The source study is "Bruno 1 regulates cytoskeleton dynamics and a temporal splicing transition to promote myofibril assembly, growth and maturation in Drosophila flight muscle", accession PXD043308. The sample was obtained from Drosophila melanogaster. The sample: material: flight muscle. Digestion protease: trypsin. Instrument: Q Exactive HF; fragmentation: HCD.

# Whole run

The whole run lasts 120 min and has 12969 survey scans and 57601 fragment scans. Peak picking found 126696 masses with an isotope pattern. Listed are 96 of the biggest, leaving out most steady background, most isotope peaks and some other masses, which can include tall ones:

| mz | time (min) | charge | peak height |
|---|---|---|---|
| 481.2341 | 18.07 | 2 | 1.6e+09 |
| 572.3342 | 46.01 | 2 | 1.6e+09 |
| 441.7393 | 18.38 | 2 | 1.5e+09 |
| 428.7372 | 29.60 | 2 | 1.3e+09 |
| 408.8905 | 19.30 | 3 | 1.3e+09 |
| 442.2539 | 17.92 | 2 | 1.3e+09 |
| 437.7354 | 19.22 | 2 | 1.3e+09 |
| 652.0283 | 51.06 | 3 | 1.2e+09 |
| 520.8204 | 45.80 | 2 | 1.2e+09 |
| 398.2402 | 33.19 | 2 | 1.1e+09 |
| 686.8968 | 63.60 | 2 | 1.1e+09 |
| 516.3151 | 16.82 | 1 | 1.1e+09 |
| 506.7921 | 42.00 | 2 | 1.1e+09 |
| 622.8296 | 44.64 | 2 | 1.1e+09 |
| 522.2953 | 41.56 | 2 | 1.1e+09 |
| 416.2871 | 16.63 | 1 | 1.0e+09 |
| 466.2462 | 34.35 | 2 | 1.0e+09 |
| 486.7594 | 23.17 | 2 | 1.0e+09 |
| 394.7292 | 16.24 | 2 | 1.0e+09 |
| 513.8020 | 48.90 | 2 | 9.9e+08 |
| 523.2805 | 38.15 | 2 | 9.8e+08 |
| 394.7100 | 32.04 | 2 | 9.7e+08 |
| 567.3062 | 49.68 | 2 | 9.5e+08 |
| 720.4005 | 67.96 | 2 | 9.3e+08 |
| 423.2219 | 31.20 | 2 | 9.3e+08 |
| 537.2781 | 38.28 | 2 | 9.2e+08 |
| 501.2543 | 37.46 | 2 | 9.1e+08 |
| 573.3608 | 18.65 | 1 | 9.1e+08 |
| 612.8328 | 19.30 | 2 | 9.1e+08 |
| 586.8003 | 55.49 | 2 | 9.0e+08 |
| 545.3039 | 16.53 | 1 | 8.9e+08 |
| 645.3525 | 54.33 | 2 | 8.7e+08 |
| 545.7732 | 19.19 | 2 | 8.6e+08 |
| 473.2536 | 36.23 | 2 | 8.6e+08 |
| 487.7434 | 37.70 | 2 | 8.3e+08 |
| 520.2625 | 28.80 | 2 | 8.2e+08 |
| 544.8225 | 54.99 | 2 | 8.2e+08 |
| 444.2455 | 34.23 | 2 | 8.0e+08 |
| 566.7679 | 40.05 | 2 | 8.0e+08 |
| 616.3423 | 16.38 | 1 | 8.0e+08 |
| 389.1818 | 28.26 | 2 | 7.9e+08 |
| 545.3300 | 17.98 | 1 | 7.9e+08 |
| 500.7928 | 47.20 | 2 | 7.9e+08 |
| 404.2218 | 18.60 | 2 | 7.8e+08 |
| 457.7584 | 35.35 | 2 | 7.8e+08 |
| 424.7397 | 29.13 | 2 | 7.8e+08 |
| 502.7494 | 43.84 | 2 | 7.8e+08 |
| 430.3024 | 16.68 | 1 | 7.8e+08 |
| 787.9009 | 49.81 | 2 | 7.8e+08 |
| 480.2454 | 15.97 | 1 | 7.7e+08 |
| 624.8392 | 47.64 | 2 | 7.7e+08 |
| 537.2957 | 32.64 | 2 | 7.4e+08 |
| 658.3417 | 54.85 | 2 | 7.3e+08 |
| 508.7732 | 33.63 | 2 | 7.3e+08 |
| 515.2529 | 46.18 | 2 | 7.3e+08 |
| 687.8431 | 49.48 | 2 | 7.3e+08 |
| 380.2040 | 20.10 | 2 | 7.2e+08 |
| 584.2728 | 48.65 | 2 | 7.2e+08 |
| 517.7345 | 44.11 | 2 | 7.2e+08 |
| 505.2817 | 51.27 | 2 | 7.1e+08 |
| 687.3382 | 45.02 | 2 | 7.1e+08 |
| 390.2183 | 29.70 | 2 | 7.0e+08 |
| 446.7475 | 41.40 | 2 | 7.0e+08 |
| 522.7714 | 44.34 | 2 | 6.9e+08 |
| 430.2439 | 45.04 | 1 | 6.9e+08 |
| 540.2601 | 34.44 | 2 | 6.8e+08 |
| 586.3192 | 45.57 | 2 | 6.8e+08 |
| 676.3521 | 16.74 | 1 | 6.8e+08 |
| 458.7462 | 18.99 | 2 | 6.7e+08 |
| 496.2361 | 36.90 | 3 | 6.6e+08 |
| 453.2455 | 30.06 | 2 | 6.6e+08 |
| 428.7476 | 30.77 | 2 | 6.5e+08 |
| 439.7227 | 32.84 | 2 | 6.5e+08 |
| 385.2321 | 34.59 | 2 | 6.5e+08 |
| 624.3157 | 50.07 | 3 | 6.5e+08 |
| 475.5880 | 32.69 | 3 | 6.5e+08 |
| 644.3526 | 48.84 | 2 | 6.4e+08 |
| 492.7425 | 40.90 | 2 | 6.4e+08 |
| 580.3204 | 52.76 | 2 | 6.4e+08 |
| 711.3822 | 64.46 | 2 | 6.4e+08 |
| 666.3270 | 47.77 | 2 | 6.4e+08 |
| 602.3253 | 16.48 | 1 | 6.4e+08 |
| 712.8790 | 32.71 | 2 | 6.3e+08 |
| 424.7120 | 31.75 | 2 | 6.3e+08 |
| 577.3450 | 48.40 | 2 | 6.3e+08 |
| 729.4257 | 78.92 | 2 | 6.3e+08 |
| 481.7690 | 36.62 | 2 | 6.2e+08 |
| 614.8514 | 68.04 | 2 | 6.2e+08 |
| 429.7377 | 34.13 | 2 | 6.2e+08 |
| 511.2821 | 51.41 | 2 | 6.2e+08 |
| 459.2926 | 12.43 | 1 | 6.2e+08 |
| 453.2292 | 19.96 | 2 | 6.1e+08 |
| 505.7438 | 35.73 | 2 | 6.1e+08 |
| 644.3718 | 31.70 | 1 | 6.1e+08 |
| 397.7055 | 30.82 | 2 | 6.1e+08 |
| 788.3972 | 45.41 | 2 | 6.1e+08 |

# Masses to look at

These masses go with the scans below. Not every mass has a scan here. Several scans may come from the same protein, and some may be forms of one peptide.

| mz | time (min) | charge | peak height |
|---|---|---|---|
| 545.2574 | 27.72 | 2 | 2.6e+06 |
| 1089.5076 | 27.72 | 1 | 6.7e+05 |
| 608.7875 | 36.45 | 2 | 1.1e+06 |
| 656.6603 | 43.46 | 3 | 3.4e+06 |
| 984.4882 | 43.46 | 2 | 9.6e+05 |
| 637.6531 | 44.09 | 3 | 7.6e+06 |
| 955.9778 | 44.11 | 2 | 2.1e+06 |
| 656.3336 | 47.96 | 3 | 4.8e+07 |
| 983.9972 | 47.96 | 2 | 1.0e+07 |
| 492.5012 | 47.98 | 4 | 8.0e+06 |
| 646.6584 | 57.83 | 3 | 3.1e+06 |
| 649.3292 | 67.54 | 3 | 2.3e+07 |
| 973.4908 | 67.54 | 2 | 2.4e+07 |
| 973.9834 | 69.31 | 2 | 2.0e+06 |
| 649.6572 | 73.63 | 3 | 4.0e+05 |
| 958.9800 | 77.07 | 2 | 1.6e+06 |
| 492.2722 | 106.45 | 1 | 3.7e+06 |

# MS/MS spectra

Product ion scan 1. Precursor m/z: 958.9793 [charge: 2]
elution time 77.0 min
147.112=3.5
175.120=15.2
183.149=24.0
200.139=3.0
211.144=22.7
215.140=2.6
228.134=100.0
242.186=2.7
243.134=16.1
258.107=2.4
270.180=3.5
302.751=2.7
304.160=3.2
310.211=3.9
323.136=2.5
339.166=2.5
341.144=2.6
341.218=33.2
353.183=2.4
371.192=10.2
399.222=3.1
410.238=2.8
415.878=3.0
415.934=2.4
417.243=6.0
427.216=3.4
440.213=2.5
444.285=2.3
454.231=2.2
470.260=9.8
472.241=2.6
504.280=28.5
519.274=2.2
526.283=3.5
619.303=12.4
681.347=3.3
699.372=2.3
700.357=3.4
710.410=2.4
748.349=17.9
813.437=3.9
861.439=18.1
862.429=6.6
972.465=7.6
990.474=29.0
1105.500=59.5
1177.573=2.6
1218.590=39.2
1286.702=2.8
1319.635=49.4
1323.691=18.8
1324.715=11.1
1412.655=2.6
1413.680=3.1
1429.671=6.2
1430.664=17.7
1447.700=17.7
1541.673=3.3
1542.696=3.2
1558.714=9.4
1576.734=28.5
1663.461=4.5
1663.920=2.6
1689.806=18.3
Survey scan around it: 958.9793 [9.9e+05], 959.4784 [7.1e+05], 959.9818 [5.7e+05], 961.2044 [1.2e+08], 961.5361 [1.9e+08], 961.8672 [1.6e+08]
Proposed peptide: AK(+27.99)LEQTLDELEDSLER (confidence 90%)
Protein: Myosin heavy chain, muscle (Mhc, P05661)
Annotated peaks: 175.120 is y1, 200.139 is a2, 215.140 is int TL, 228.134 is b2, 242.186 is int K(+27.99)L-CO, 243.134 is int LE, 258.107 is int EQ, 270.180 is int K(+27.99)L, 304.160 is y2, 341.218 is b3, 353.183 is int LEQ-H2O, 371.192 is int LEQ, 399.222 is int K(+27.99)LE, 417.243 is y3, 470.260 is b4, 472.241 is int LEQT, 504.280 is y4, 619.303 is y5, 681.347 is b6-H2O, 699.372 is b6, 748.349 is y6, 861.439 is y7, 972.465 is y8-H2O, 990.474 is y8, 1105.500 is y9, 1218.590 is y10, 1319.635 is y11, 1413.680 is b12, 1429.671 is y12-H2O, 1430.664 is y12-NH3, 1447.700 is y12, 1558.714 is y13-H2O, 1576.734 is y13, 1689.806 is y14

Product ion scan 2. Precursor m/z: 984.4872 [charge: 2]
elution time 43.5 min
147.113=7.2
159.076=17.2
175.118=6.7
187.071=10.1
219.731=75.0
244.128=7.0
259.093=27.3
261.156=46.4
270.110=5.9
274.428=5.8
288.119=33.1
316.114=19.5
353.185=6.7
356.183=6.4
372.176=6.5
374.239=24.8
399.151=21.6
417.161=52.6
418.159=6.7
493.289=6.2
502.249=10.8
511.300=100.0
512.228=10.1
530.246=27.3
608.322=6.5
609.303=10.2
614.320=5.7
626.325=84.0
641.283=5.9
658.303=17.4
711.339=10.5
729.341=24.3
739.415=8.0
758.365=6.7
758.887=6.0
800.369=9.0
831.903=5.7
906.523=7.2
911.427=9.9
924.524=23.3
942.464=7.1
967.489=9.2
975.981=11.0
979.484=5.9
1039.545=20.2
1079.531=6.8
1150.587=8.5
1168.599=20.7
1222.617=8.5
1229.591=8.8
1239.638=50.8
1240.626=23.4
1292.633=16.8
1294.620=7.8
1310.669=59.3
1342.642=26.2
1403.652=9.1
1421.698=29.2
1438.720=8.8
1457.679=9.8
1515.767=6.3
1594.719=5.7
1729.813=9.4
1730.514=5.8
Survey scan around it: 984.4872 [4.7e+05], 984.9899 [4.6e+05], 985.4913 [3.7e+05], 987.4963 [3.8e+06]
Proposed peptide: TGEELQAAEDK(+58.01)INHLNK (confidence 70%)
Protein: Myosin heavy chain, muscle (Mhc, P05661), if the peptide is right
Annotated peaks: 147.113 is y1, 159.076 is b2, 187.071 is int GE, 244.128 is y2-NH3, 259.093 is int EE, 261.156 is y2, 270.110 is b3-H2O, 288.119 is b3, 316.114 is int GEE, 372.176 is int EEL, 374.239 is y3, 399.151 is b4-H2O, 417.161 is b4, 493.289 is y4-H2O, 502.249 is a5, 511.300 is y4, 512.228 is b5-H2O, 530.246 is b5, 608.322 is y5-NH3, 641.283 is b6-NH3, 658.303 is b6, 711.339 is b7-H2O, 729.341 is b7, 800.369 is b8, 911.427 is b16(2+), 924.524 is y7, 975.981 is prec-NH3(2+), 1039.545 is y8, 1150.587 is y9-H2O, 1168.599 is y9, 1222.617 is y10-NH3, 1239.638 is y10, 1310.669 is y11, 1421.698 is y12-NH3, 1438.720 is y12, 1457.679 is b13, 1594.719 is b14

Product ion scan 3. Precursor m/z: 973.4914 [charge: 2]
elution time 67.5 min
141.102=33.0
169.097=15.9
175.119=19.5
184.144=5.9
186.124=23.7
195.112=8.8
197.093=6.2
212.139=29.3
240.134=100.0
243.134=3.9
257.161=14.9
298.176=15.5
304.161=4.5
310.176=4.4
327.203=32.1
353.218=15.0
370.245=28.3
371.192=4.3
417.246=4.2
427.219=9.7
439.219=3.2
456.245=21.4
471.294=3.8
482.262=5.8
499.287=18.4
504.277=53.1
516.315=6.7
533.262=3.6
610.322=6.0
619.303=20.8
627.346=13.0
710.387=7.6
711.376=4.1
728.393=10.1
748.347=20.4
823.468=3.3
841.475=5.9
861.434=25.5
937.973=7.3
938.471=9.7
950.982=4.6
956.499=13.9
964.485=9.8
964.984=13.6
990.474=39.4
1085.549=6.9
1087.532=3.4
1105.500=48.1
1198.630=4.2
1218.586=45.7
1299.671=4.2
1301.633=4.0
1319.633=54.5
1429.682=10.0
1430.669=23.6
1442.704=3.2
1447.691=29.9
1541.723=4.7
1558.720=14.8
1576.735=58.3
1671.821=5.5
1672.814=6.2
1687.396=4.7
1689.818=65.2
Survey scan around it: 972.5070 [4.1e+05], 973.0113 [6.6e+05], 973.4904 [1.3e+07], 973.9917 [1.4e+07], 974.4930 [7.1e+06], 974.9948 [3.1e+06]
Against scan 1, the neutral mass is about 29.02 Da heavier. Shared peaks include that scan's y7, y8, y9, y10, y11, y12, y13 and y14. Moved by the same mass: that scan's b2 to 257.161, b3 to 370.245, b4 to 499.287, b6 to 728.393, b12 to 1442.704.
Proposed peptide: AK(+57.02)LEQTLDELEDSLER (confidence 70%)
Protein: Myosin heavy chain, muscle (Mhc, P05661), if the peptide is right
Annotated peaks: 175.119 is y1, 240.134 is b2-NH3, 243.134 is int LE, 257.161 is b2, 304.161 is y2, 353.218 is b3-NH3, 370.245 is b3, 371.192 is int LEQ, 417.246 is y3, 471.294 is a4, 482.262 is b4-NH3, 499.287 is b4, 504.277 is y4, 610.322 is b5-NH3, 619.303 is y5, 627.346 is b5, 710.387 is b6-H2O, 728.393 is b6, 748.347 is y6, 823.468 is b7-H2O, 841.475 is b7, 861.434 is y7, 937.973 is y15(2+), 938.471 is y15(2+) 13C, 956.499 is b8, 964.485 is prec-H2O(2+), 964.984 is prec-NH3(2+), 990.474 is y8, 1085.549 is b9, 1105.500 is y9, 1198.630 is b10, 1218.586 is y10, 1301.633 is y11-H2O, 1319.633 is y11, 1429.682 is y12-H2O, 1430.669 is y12-NH3, 1442.704 is b12, 1447.691 is y12, 1558.720 is y13-H2O, 1576.735 is y13, 1671.821 is y14-H2O, 1672.814 is y14-H2O 13C, 1689.818 is y14

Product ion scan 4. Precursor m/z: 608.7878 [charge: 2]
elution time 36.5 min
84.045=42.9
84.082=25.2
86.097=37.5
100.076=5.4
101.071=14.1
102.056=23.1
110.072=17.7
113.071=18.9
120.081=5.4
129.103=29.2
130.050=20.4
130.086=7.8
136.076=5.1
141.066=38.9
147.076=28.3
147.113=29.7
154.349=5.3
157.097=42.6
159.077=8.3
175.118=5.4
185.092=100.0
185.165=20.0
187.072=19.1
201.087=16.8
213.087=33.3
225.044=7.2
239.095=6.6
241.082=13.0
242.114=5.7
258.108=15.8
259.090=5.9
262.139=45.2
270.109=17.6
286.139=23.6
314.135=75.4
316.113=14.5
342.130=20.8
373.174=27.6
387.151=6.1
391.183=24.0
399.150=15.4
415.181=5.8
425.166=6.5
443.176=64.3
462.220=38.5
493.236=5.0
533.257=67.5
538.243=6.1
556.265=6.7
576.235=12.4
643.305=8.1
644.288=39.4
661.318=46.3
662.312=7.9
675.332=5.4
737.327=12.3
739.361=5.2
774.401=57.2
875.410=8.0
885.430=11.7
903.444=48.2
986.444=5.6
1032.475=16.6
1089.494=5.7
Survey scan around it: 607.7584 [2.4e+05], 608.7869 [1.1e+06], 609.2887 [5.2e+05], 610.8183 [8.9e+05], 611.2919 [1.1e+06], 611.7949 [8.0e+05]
Proposed peptide: (+26.02)-TGEELQAAEDK (confidence 85%)
Protein: Myosin heavy chain, muscle (Mhc, P05661)
Annotated peaks: 84.045 is imm. E-H2O, 84.082 is imm. K-NH3, 86.097 is imm. L/I, 100.076 is a1, 101.071 is imm. Q, 102.056 is imm. E, 129.103 is y1-H2O, 130.086 is y1-NH3, 147.113 is y1, 157.097 is a2, 159.077 is int GE-CO, 185.092 is b2, 187.072 is int GE, 201.087 is int AE, 241.082 is int EE-H2O, 259.090 is int EE, 262.139 is y2, 286.139 is a3, 314.135 is b3, 316.113 is int GEE, 373.174 is y3-H2O, 387.151 is int AAED, 391.183 is y3, 415.181 is a4, 425.166 is b4-H2O, 443.176 is b4, 462.220 is y4, 533.257 is y5, 556.265 is b5, 643.305 is y6-H2O, 644.288 is y6-NH3, 661.318 is y6, 774.401 is y7, 885.430 is y8-H2O, 903.444 is y8, 1032.475 is y9

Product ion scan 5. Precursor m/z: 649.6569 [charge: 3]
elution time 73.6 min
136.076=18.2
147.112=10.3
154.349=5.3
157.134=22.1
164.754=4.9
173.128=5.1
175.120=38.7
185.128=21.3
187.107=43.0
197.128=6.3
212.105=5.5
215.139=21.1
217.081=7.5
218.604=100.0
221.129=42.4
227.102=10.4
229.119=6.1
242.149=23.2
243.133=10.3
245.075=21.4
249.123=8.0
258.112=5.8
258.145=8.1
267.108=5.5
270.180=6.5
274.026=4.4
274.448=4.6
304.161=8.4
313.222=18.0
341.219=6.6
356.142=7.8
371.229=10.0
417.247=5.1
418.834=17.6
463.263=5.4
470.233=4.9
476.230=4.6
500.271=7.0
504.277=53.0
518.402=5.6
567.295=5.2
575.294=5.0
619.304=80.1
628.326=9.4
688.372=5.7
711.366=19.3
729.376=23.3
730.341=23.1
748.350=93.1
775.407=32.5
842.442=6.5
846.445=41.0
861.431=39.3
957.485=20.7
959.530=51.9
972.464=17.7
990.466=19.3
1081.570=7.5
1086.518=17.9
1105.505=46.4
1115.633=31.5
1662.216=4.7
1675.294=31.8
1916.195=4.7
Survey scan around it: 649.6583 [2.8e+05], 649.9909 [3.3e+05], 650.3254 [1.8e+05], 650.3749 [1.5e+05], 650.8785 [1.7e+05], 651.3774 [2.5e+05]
Relative to scan 1, this peptide measures about 30.00 Da heavier. The peaks in common include scan 1's y2, y3, y4, y5, y6, y7, y8 and y9. Moved by the same mass: scan 1's b2 to 258.145, b3 to 371.229, b4 to 500.271, b6 to 729.376.
Proposed peptide: AK(+58.01)LEQTLDELEDSLER (confidence 70%)
Protein: Myosin heavy chain, muscle (Mhc, P05661), if the peptide is right
Annotated peaks: 175.120 is y1, 197.128 is int TL-H2O, 215.139 is int TL, 217.081 is int DE-CO, 229.119 is int LD, 243.133 is int LE, 245.075 is int DE, 258.145 is b2, 304.161 is y2, 371.229 is b3, 417.247 is y3, 500.271 is b4, 504.277 is y4, 619.304 is y5, 628.326 is b5, 711.366 is b6-H2O, 729.376 is b6, 730.341 is y6-H2O, 748.350 is y6, 861.431 is y7, 957.485 is b8, 972.464 is y8-H2O, 990.466 is y8, 1086.518 is b9, 1105.505 is y9

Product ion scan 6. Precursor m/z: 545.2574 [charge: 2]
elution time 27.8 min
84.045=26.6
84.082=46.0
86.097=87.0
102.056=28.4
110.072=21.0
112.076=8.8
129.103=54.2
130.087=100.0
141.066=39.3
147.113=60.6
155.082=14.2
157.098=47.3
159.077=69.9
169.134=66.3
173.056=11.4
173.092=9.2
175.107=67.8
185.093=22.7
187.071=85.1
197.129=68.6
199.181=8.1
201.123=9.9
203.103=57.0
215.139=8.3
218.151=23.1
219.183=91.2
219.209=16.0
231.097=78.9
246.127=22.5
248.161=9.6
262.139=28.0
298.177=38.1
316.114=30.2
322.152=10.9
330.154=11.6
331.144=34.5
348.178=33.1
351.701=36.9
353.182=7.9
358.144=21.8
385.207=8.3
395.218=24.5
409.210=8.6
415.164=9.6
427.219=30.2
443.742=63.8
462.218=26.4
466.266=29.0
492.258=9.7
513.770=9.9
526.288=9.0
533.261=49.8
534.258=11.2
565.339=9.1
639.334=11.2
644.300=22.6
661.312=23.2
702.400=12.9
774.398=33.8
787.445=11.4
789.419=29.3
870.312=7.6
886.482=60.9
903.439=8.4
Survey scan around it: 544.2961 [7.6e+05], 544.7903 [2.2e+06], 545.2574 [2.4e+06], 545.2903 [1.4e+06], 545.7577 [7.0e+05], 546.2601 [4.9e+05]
Compared with scan 4, this peptide measures about 127.06 Da lighter. Recurring here: that scan's y1, y2, y4, y5, y6, y7 and y8. Shifted by that mass: that scan's b3 to 187.071 (b2 here), b4 to 316.114 (b3 here).
Proposed peptide: GEELQAAEDK (confidence 99%)
Protein: Myosin heavy chain, muscle (Mhc, P05661)
Annotated peaks: 84.045 is imm. E-H2O, 84.082 is imm. K-NH3, 86.097 is imm. L/I, 102.056 is imm. E, 129.103 is y1-H2O, 130.087 is y1-NH3, 147.113 is y1, 159.077 is a2, 187.071 is b2, 262.139 is y2, 316.114 is b3, 322.152 is y6-H2O(2+), 462.218 is y4, 533.261 is y5, 661.312 is y6, 774.398 is y7, 903.439 is y8

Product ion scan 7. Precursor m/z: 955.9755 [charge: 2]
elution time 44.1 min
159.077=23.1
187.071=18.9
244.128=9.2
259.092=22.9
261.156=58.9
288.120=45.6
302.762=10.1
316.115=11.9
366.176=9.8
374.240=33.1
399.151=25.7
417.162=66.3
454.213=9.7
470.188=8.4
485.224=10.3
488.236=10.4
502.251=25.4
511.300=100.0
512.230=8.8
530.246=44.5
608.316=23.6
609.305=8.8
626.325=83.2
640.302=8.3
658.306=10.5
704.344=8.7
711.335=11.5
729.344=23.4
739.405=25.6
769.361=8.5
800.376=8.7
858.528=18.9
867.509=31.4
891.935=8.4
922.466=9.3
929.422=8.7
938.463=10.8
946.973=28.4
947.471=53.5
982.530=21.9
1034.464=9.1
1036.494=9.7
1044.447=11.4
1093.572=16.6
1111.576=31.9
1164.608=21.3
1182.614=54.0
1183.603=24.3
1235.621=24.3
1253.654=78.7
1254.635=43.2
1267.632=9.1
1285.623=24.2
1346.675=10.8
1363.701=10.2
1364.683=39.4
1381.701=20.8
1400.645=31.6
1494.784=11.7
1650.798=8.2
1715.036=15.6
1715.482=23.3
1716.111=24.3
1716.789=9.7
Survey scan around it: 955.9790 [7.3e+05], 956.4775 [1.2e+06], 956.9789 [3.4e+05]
Proposed peptide: TGEELQAAEDKIN(+0.98)HLNK (confidence 99%)
Protein: Myosin heavy chain, muscle (Mhc, P05661)
Annotated peaks: 159.077 is b2, 187.071 is int GE, 244.128 is y2-NH3, 259.092 is int EE, 261.156 is y2, 288.120 is b3, 316.115 is int GEE, 366.176 is int IN(+0.98)H, 374.240 is y3, 399.151 is b4-H2O, 417.162 is b4, 502.251 is a5, 511.300 is y4, 512.230 is b5-H2O, 530.246 is b5, 609.305 is y5-NH3, 626.325 is y5, 640.302 is b6-H2O, 658.306 is b6, 711.335 is b7-H2O, 729.344 is b7, 739.405 is y6, 769.361 is b14(2+), 800.376 is b8, 867.509 is y7, 929.422 is b9, 946.973 is prec-H2O(2+), 947.471 is prec-NH3(2+), 982.530 is y8, 1044.447 is b10, 1093.572 is y9-H2O, 1111.576 is y9, 1164.608 is y10-H2O, 1182.614 is y10, 1253.654 is y11, 1267.632 is b12-H2O, 1285.623 is b12, 1363.701 is y12-H2O, 1364.683 is y12-NH3, 1381.701 is y12, 1400.645 is b13, 1494.784 is y13, 1650.798 is b15

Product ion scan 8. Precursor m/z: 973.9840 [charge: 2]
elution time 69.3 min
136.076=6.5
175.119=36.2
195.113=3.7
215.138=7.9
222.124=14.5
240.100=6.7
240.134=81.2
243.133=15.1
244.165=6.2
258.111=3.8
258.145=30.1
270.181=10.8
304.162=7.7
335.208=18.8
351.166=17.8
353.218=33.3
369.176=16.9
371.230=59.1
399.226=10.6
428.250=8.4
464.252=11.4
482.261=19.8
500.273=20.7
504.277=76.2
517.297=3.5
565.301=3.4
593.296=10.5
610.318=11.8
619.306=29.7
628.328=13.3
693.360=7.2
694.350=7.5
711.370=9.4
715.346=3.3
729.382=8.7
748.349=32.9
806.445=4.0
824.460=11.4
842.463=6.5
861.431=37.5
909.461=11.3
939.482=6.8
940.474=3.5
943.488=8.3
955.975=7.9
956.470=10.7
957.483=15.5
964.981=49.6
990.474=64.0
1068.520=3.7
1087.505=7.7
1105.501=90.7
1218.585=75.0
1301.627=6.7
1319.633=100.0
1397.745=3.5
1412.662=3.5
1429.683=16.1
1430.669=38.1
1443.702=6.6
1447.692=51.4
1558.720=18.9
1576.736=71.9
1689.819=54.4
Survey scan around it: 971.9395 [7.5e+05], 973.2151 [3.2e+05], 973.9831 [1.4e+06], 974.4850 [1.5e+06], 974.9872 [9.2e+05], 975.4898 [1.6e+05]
Compared with scan 1, the neutral mass is about 30.01 Da heavier. Shared peaks include that scan's y7, y8, y9, y10, y11, y12, y13 and y14. Shifted by that mass: that scan's b2 to 258.145, b3 to 371.230, b4 to 500.273, b6 to 729.382.
Proposed peptide: AK(+58.01)LEQTLDELEDSLER (confidence 55%); (+58.01)-AKLEQTLDELEDSLER (confidence 10%)
These differ only in where the modification sits.
Protein: Myosin heavy chain, muscle (Mhc, P05661), if the peptide is right
Annotated peaks, assuming the first: 175.119 is y1, 215.138 is int TL, 240.100 is int EQ-H2O, 240.134 is b2-H2O, 243.133 is int LE, 258.111 is int EQ, 258.145 is b2, 304.162 is y2, 353.218 is b3-H2O, 371.230 is b3, 482.261 is b4-H2O, 500.273 is b4, 504.277 is y4, 610.318 is b5-H2O, 619.306 is y5, 628.328 is b5, 711.370 is b6-H2O, 715.346 is y12-H2O(2+), 729.382 is b6, 748.349 is y6, 824.460 is b7-H2O, 842.463 is b7, 861.431 is y7, 939.482 is b8-H2O, 957.483 is b8, 964.981 is prec-H2O(2+), 990.474 is y8, 1068.520 is b9-H2O, 1105.501 is y9, 1218.585 is y10, 1301.627 is y11-H2O, 1319.633 is y11, 1429.683 is y12-H2O, 1430.669 is y12-NH3, 1447.692 is y12, 1558.720 is y13-H2O, 1576.736 is y13, 1689.819 is y14

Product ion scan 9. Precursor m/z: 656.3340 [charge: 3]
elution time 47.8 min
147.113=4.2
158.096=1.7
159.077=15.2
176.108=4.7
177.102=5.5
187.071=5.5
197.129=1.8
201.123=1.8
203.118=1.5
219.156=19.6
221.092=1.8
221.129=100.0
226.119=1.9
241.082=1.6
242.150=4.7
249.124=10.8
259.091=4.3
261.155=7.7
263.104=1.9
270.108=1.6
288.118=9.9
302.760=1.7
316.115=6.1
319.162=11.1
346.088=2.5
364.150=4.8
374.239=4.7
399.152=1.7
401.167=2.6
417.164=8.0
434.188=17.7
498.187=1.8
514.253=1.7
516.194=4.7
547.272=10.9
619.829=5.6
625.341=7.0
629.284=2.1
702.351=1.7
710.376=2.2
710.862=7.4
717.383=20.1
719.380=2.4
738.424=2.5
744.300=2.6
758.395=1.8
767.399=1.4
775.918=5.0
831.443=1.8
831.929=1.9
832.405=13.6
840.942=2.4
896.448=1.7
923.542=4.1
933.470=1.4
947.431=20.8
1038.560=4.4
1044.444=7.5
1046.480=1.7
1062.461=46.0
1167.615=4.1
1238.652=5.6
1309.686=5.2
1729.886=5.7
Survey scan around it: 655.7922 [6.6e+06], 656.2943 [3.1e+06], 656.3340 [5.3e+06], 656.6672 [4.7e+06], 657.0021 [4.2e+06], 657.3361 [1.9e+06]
Compared with scan 7, this peptide measures about 56.04 Da heavier. Recurring here: that scan's b2, b3, b4, b10, y2 and y3. Shifted by that mass: scan 7's y7 to 923.542, y8 to 1038.560, y9 to 1167.615, y10 to 1238.652, y11 to 1309.686.
Proposed peptide: TGEELQAAEDK(+57.02)INHLNK (confidence 90%)
Protein: Myosin heavy chain, muscle (Mhc, P05661)
Annotated peaks: 147.113 is y1, 159.077 is b2, 261.155 is y2, 270.108 is b3-H2O, 288.118 is b3, 316.115 is int GEE, 374.239 is y3, 399.152 is b4-H2O, 417.164 is b4, 619.829 is y10(2+), 625.341 is y5, 710.376 is y12-H2O(2+), 710.862 is y12-NH3(2+), 719.380 is y12(2+), 738.424 is y6, 767.399 is y13-NH3(2+), 775.918 is y13(2+), 831.929 is y14-NH3(2+), 896.448 is y15-NH3(2+), 923.542 is y7, 933.470 is y16(2+), 1038.560 is y8, 1044.444 is b10, 1167.615 is y9, 1238.652 is y10, 1309.686 is y11

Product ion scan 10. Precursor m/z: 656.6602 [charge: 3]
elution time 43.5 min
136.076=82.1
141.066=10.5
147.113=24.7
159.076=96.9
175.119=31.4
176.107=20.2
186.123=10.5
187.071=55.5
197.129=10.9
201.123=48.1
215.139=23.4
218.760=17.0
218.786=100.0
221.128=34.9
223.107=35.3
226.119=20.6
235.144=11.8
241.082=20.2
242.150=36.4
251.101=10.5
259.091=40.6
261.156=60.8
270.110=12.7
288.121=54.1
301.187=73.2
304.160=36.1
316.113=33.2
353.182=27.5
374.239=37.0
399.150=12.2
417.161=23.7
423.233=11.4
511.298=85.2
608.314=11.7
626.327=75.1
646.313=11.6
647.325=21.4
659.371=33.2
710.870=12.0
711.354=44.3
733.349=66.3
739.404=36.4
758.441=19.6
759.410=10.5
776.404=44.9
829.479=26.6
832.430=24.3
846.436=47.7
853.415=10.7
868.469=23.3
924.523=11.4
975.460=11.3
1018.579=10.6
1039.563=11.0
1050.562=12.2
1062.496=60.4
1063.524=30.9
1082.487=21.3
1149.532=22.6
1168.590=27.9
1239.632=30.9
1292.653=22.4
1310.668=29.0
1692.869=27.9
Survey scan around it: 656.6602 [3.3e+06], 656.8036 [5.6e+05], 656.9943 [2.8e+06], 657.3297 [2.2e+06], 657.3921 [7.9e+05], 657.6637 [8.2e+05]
Against scan 9, this peptide measures about 0.98 Da heavier. Shared peaks include scan 9's b2, b3, b4, y1, y2 and y3. Moved by the same mass, divided by the ion's charge: scan 9's y7 to 924.523, y9 to 1168.590, y10 to 1239.632, y11 to 1310.668, y13(2+) to 776.404.
Proposed peptide: TGEELQAAEDK(+58.01)INHLNK (confidence 70%)
Protein: Myosin heavy chain, muscle (Mhc, P05661), if the peptide is right
Annotated peaks: 141.066 is b2-H2O, 147.113 is y1, 159.076 is b2, 261.156 is y2, 270.110 is b3-H2O, 288.121 is b3, 316.113 is int GEE, 374.239 is y3, 399.150 is b4-H2O, 417.161 is b4, 511.298 is y4, 608.314 is y5-NH3, 647.325 is y11-NH3(2+), 711.354 is y12-NH3(2+), 776.404 is y13(2+), 924.523 is y7, 1168.590 is y9, 1239.632 is y10, 1292.653 is y11-H2O, 1310.668 is y11

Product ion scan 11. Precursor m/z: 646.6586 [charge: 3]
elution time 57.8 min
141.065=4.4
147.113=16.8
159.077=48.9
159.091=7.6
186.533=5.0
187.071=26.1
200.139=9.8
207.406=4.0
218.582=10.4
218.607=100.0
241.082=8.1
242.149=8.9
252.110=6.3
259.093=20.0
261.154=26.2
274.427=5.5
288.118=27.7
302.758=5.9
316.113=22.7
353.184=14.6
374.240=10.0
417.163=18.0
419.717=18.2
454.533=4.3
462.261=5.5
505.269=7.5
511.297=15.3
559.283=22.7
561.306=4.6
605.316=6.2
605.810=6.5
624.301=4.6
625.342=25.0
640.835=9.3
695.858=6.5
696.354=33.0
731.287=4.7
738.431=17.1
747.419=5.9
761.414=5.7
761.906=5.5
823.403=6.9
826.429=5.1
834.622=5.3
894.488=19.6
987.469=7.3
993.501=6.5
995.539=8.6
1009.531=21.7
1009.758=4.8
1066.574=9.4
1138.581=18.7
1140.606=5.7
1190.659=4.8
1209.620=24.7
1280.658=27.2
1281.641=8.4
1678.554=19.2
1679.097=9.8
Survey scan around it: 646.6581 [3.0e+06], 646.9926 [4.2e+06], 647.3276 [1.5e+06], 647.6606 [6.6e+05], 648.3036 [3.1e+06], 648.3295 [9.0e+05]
Relative to scan 9, the neutral mass is about 29.03 Da lighter. Recurring here: that scan's b2, b3, b4, y1, y2, y3, y5 and y6. Shifted by that mass, divided by the ion's charge: scan 9's y8 to 1009.531, y9 to 1138.581, y10 to 1209.620, y10(2+) to 605.316, y11 to 1280.658.
Proposed peptide: TGEELQAAEDK(+27.99)INHLNK (confidence 90%)
Protein: Myosin heavy chain, muscle (Mhc, P05661)
Annotated peaks: 141.065 is b2-H2O, 147.113 is y1, 159.077 is b2, 187.071 is int GE, 241.082 is int EE-H2O, 242.149 is int LQ, 252.110 is int NH, 259.093 is int EE, 261.154 is y2, 288.118 is b3, 316.113 is int GEE, 374.240 is y3, 417.163 is b4, 505.269 is y8(2+), 511.297 is y4, 605.316 is y10(2+), 625.342 is y5, 640.835 is y11(2+), 695.858 is y12-H2O(2+), 696.354 is y12-NH3(2+), 738.431 is y6, 761.414 is y13(2+), 1009.531 is y8, 1138.581 is y9, 1209.620 is y10, 1280.658 is y11

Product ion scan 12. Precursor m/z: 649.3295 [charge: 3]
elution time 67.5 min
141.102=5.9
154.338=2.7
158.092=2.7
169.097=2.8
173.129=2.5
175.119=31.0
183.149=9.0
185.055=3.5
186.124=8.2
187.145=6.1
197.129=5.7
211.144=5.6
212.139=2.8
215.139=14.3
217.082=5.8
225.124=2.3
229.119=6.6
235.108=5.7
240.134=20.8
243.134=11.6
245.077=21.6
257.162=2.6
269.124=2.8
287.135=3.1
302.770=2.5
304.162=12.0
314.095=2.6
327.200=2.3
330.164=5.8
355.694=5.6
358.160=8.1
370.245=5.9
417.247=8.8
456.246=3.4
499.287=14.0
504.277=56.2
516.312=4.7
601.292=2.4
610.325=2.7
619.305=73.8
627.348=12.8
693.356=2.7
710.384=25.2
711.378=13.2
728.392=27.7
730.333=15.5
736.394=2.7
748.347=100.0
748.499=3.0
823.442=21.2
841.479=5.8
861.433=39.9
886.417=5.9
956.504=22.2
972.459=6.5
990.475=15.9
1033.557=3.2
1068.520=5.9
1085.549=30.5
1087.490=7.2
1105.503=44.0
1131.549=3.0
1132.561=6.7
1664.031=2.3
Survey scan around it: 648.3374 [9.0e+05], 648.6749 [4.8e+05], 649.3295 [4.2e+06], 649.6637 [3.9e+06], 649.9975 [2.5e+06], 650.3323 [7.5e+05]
Relative to scan 1, this peptide measures about 29.02 Da heavier. Shared peaks include that scan's y2, y3, y4, y5, y6, y7, y8 and y9. Shifted by that mass: that scan's b2 to 257.162, b3 to 370.245, b4 to 499.287, b6 to 728.392.
Proposed peptide: AK(+57.02)LEQTLDELEDSLER (confidence 50%); (+57.02)-AKLEQTLDELEDSLER (confidence 20%)
These differ only in where the modification sits.
Protein: Myosin heavy chain, muscle (Mhc, P05661), if the peptide is right
Annotated peaks, assuming the first: 158.092 is y1-NH3, 175.119 is y1, 187.145 is int TL-CO, 197.129 is int TL-H2O, 215.139 is int TL, 217.082 is int DE-CO, 225.124 is int LE-H2O, 229.119 is int LD, 240.134 is b2-NH3, 243.134 is int LE, 245.077 is int DE, 257.162 is b2, 287.135 is y2-NH3, 304.162 is y2, 330.164 is int TLD, 355.694 is b6-H2O(2+), 358.160 is int LDE, 370.245 is b3, 417.247 is y3, 499.287 is b4, 504.277 is y4, 601.292 is y5-H2O, 610.325 is b5-NH3, 619.305 is y5, 627.348 is b5, 710.384 is b6-H2O, 728.392 is b6, 730.333 is y6-H2O, 748.347 is y6, 841.479 is b7, 861.433 is y7, 956.504 is b8, 972.459 is y8-H2O, 990.475 is y8, 1068.520 is b9-NH3, 1085.549 is b9, 1087.490 is y9-H2O, 1105.503 is y9

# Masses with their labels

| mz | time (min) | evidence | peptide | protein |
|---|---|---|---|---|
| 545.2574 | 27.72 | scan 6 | GEELQAAEDK | Mhc |
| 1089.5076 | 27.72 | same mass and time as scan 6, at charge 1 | GEELQAAEDK | Mhc |
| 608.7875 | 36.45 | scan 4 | (+26.02)-TGEELQAAEDK | Mhc |
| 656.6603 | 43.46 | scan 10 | TGEELQAAEDK(+58.01)INHLNK (uncertain) | Mhc, if the peptide is right |
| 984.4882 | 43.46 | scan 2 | TGEELQAAEDK(+58.01)INHLNK (uncertain) | Mhc, if the peptide is right |
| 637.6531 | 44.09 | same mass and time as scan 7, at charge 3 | TGEELQAAEDKIN(+0.98)HLNK | Mhc |
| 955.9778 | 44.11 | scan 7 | TGEELQAAEDKIN(+0.98)HLNK | Mhc |
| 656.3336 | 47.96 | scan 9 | TGEELQAAEDK(+57.02)INHLNK | Mhc |
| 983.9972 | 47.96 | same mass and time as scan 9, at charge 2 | TGEELQAAEDK(+57.02)INHLNK | Mhc |
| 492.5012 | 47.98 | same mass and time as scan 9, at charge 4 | TGEELQAAEDK(+57.02)INHLNK | Mhc |
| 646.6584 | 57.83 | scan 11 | TGEELQAAEDK(+27.99)INHLNK | Mhc |
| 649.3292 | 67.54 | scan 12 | AK(+57.02)LEQTLDELEDSLER (uncertain) | Mhc, if the peptide is right |
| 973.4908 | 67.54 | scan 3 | AK(+57.02)LEQTLDELEDSLER (uncertain) | Mhc, if the peptide is right |
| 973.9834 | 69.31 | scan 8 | AK(+58.01)LEQTLDELEDSLER (uncertain) | Mhc, if the peptide is right |
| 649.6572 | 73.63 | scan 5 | AK(+58.01)LEQTLDELEDSLER (uncertain) | Mhc, if the peptide is right |
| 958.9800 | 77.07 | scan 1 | AK(+27.99)LEQTLDELEDSLER | Mhc |
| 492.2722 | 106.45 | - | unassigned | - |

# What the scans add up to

- Scans 1, 4, 6, 7, 9 and 11: 4 peptides of Myosin heavy chain, muscle (Mhc, P05661). These scans cover residues 1005-1021 and 1024-1039 of its 1962 residues. Scans 2, 3, 5, 8, 10 and 12 may belong here too.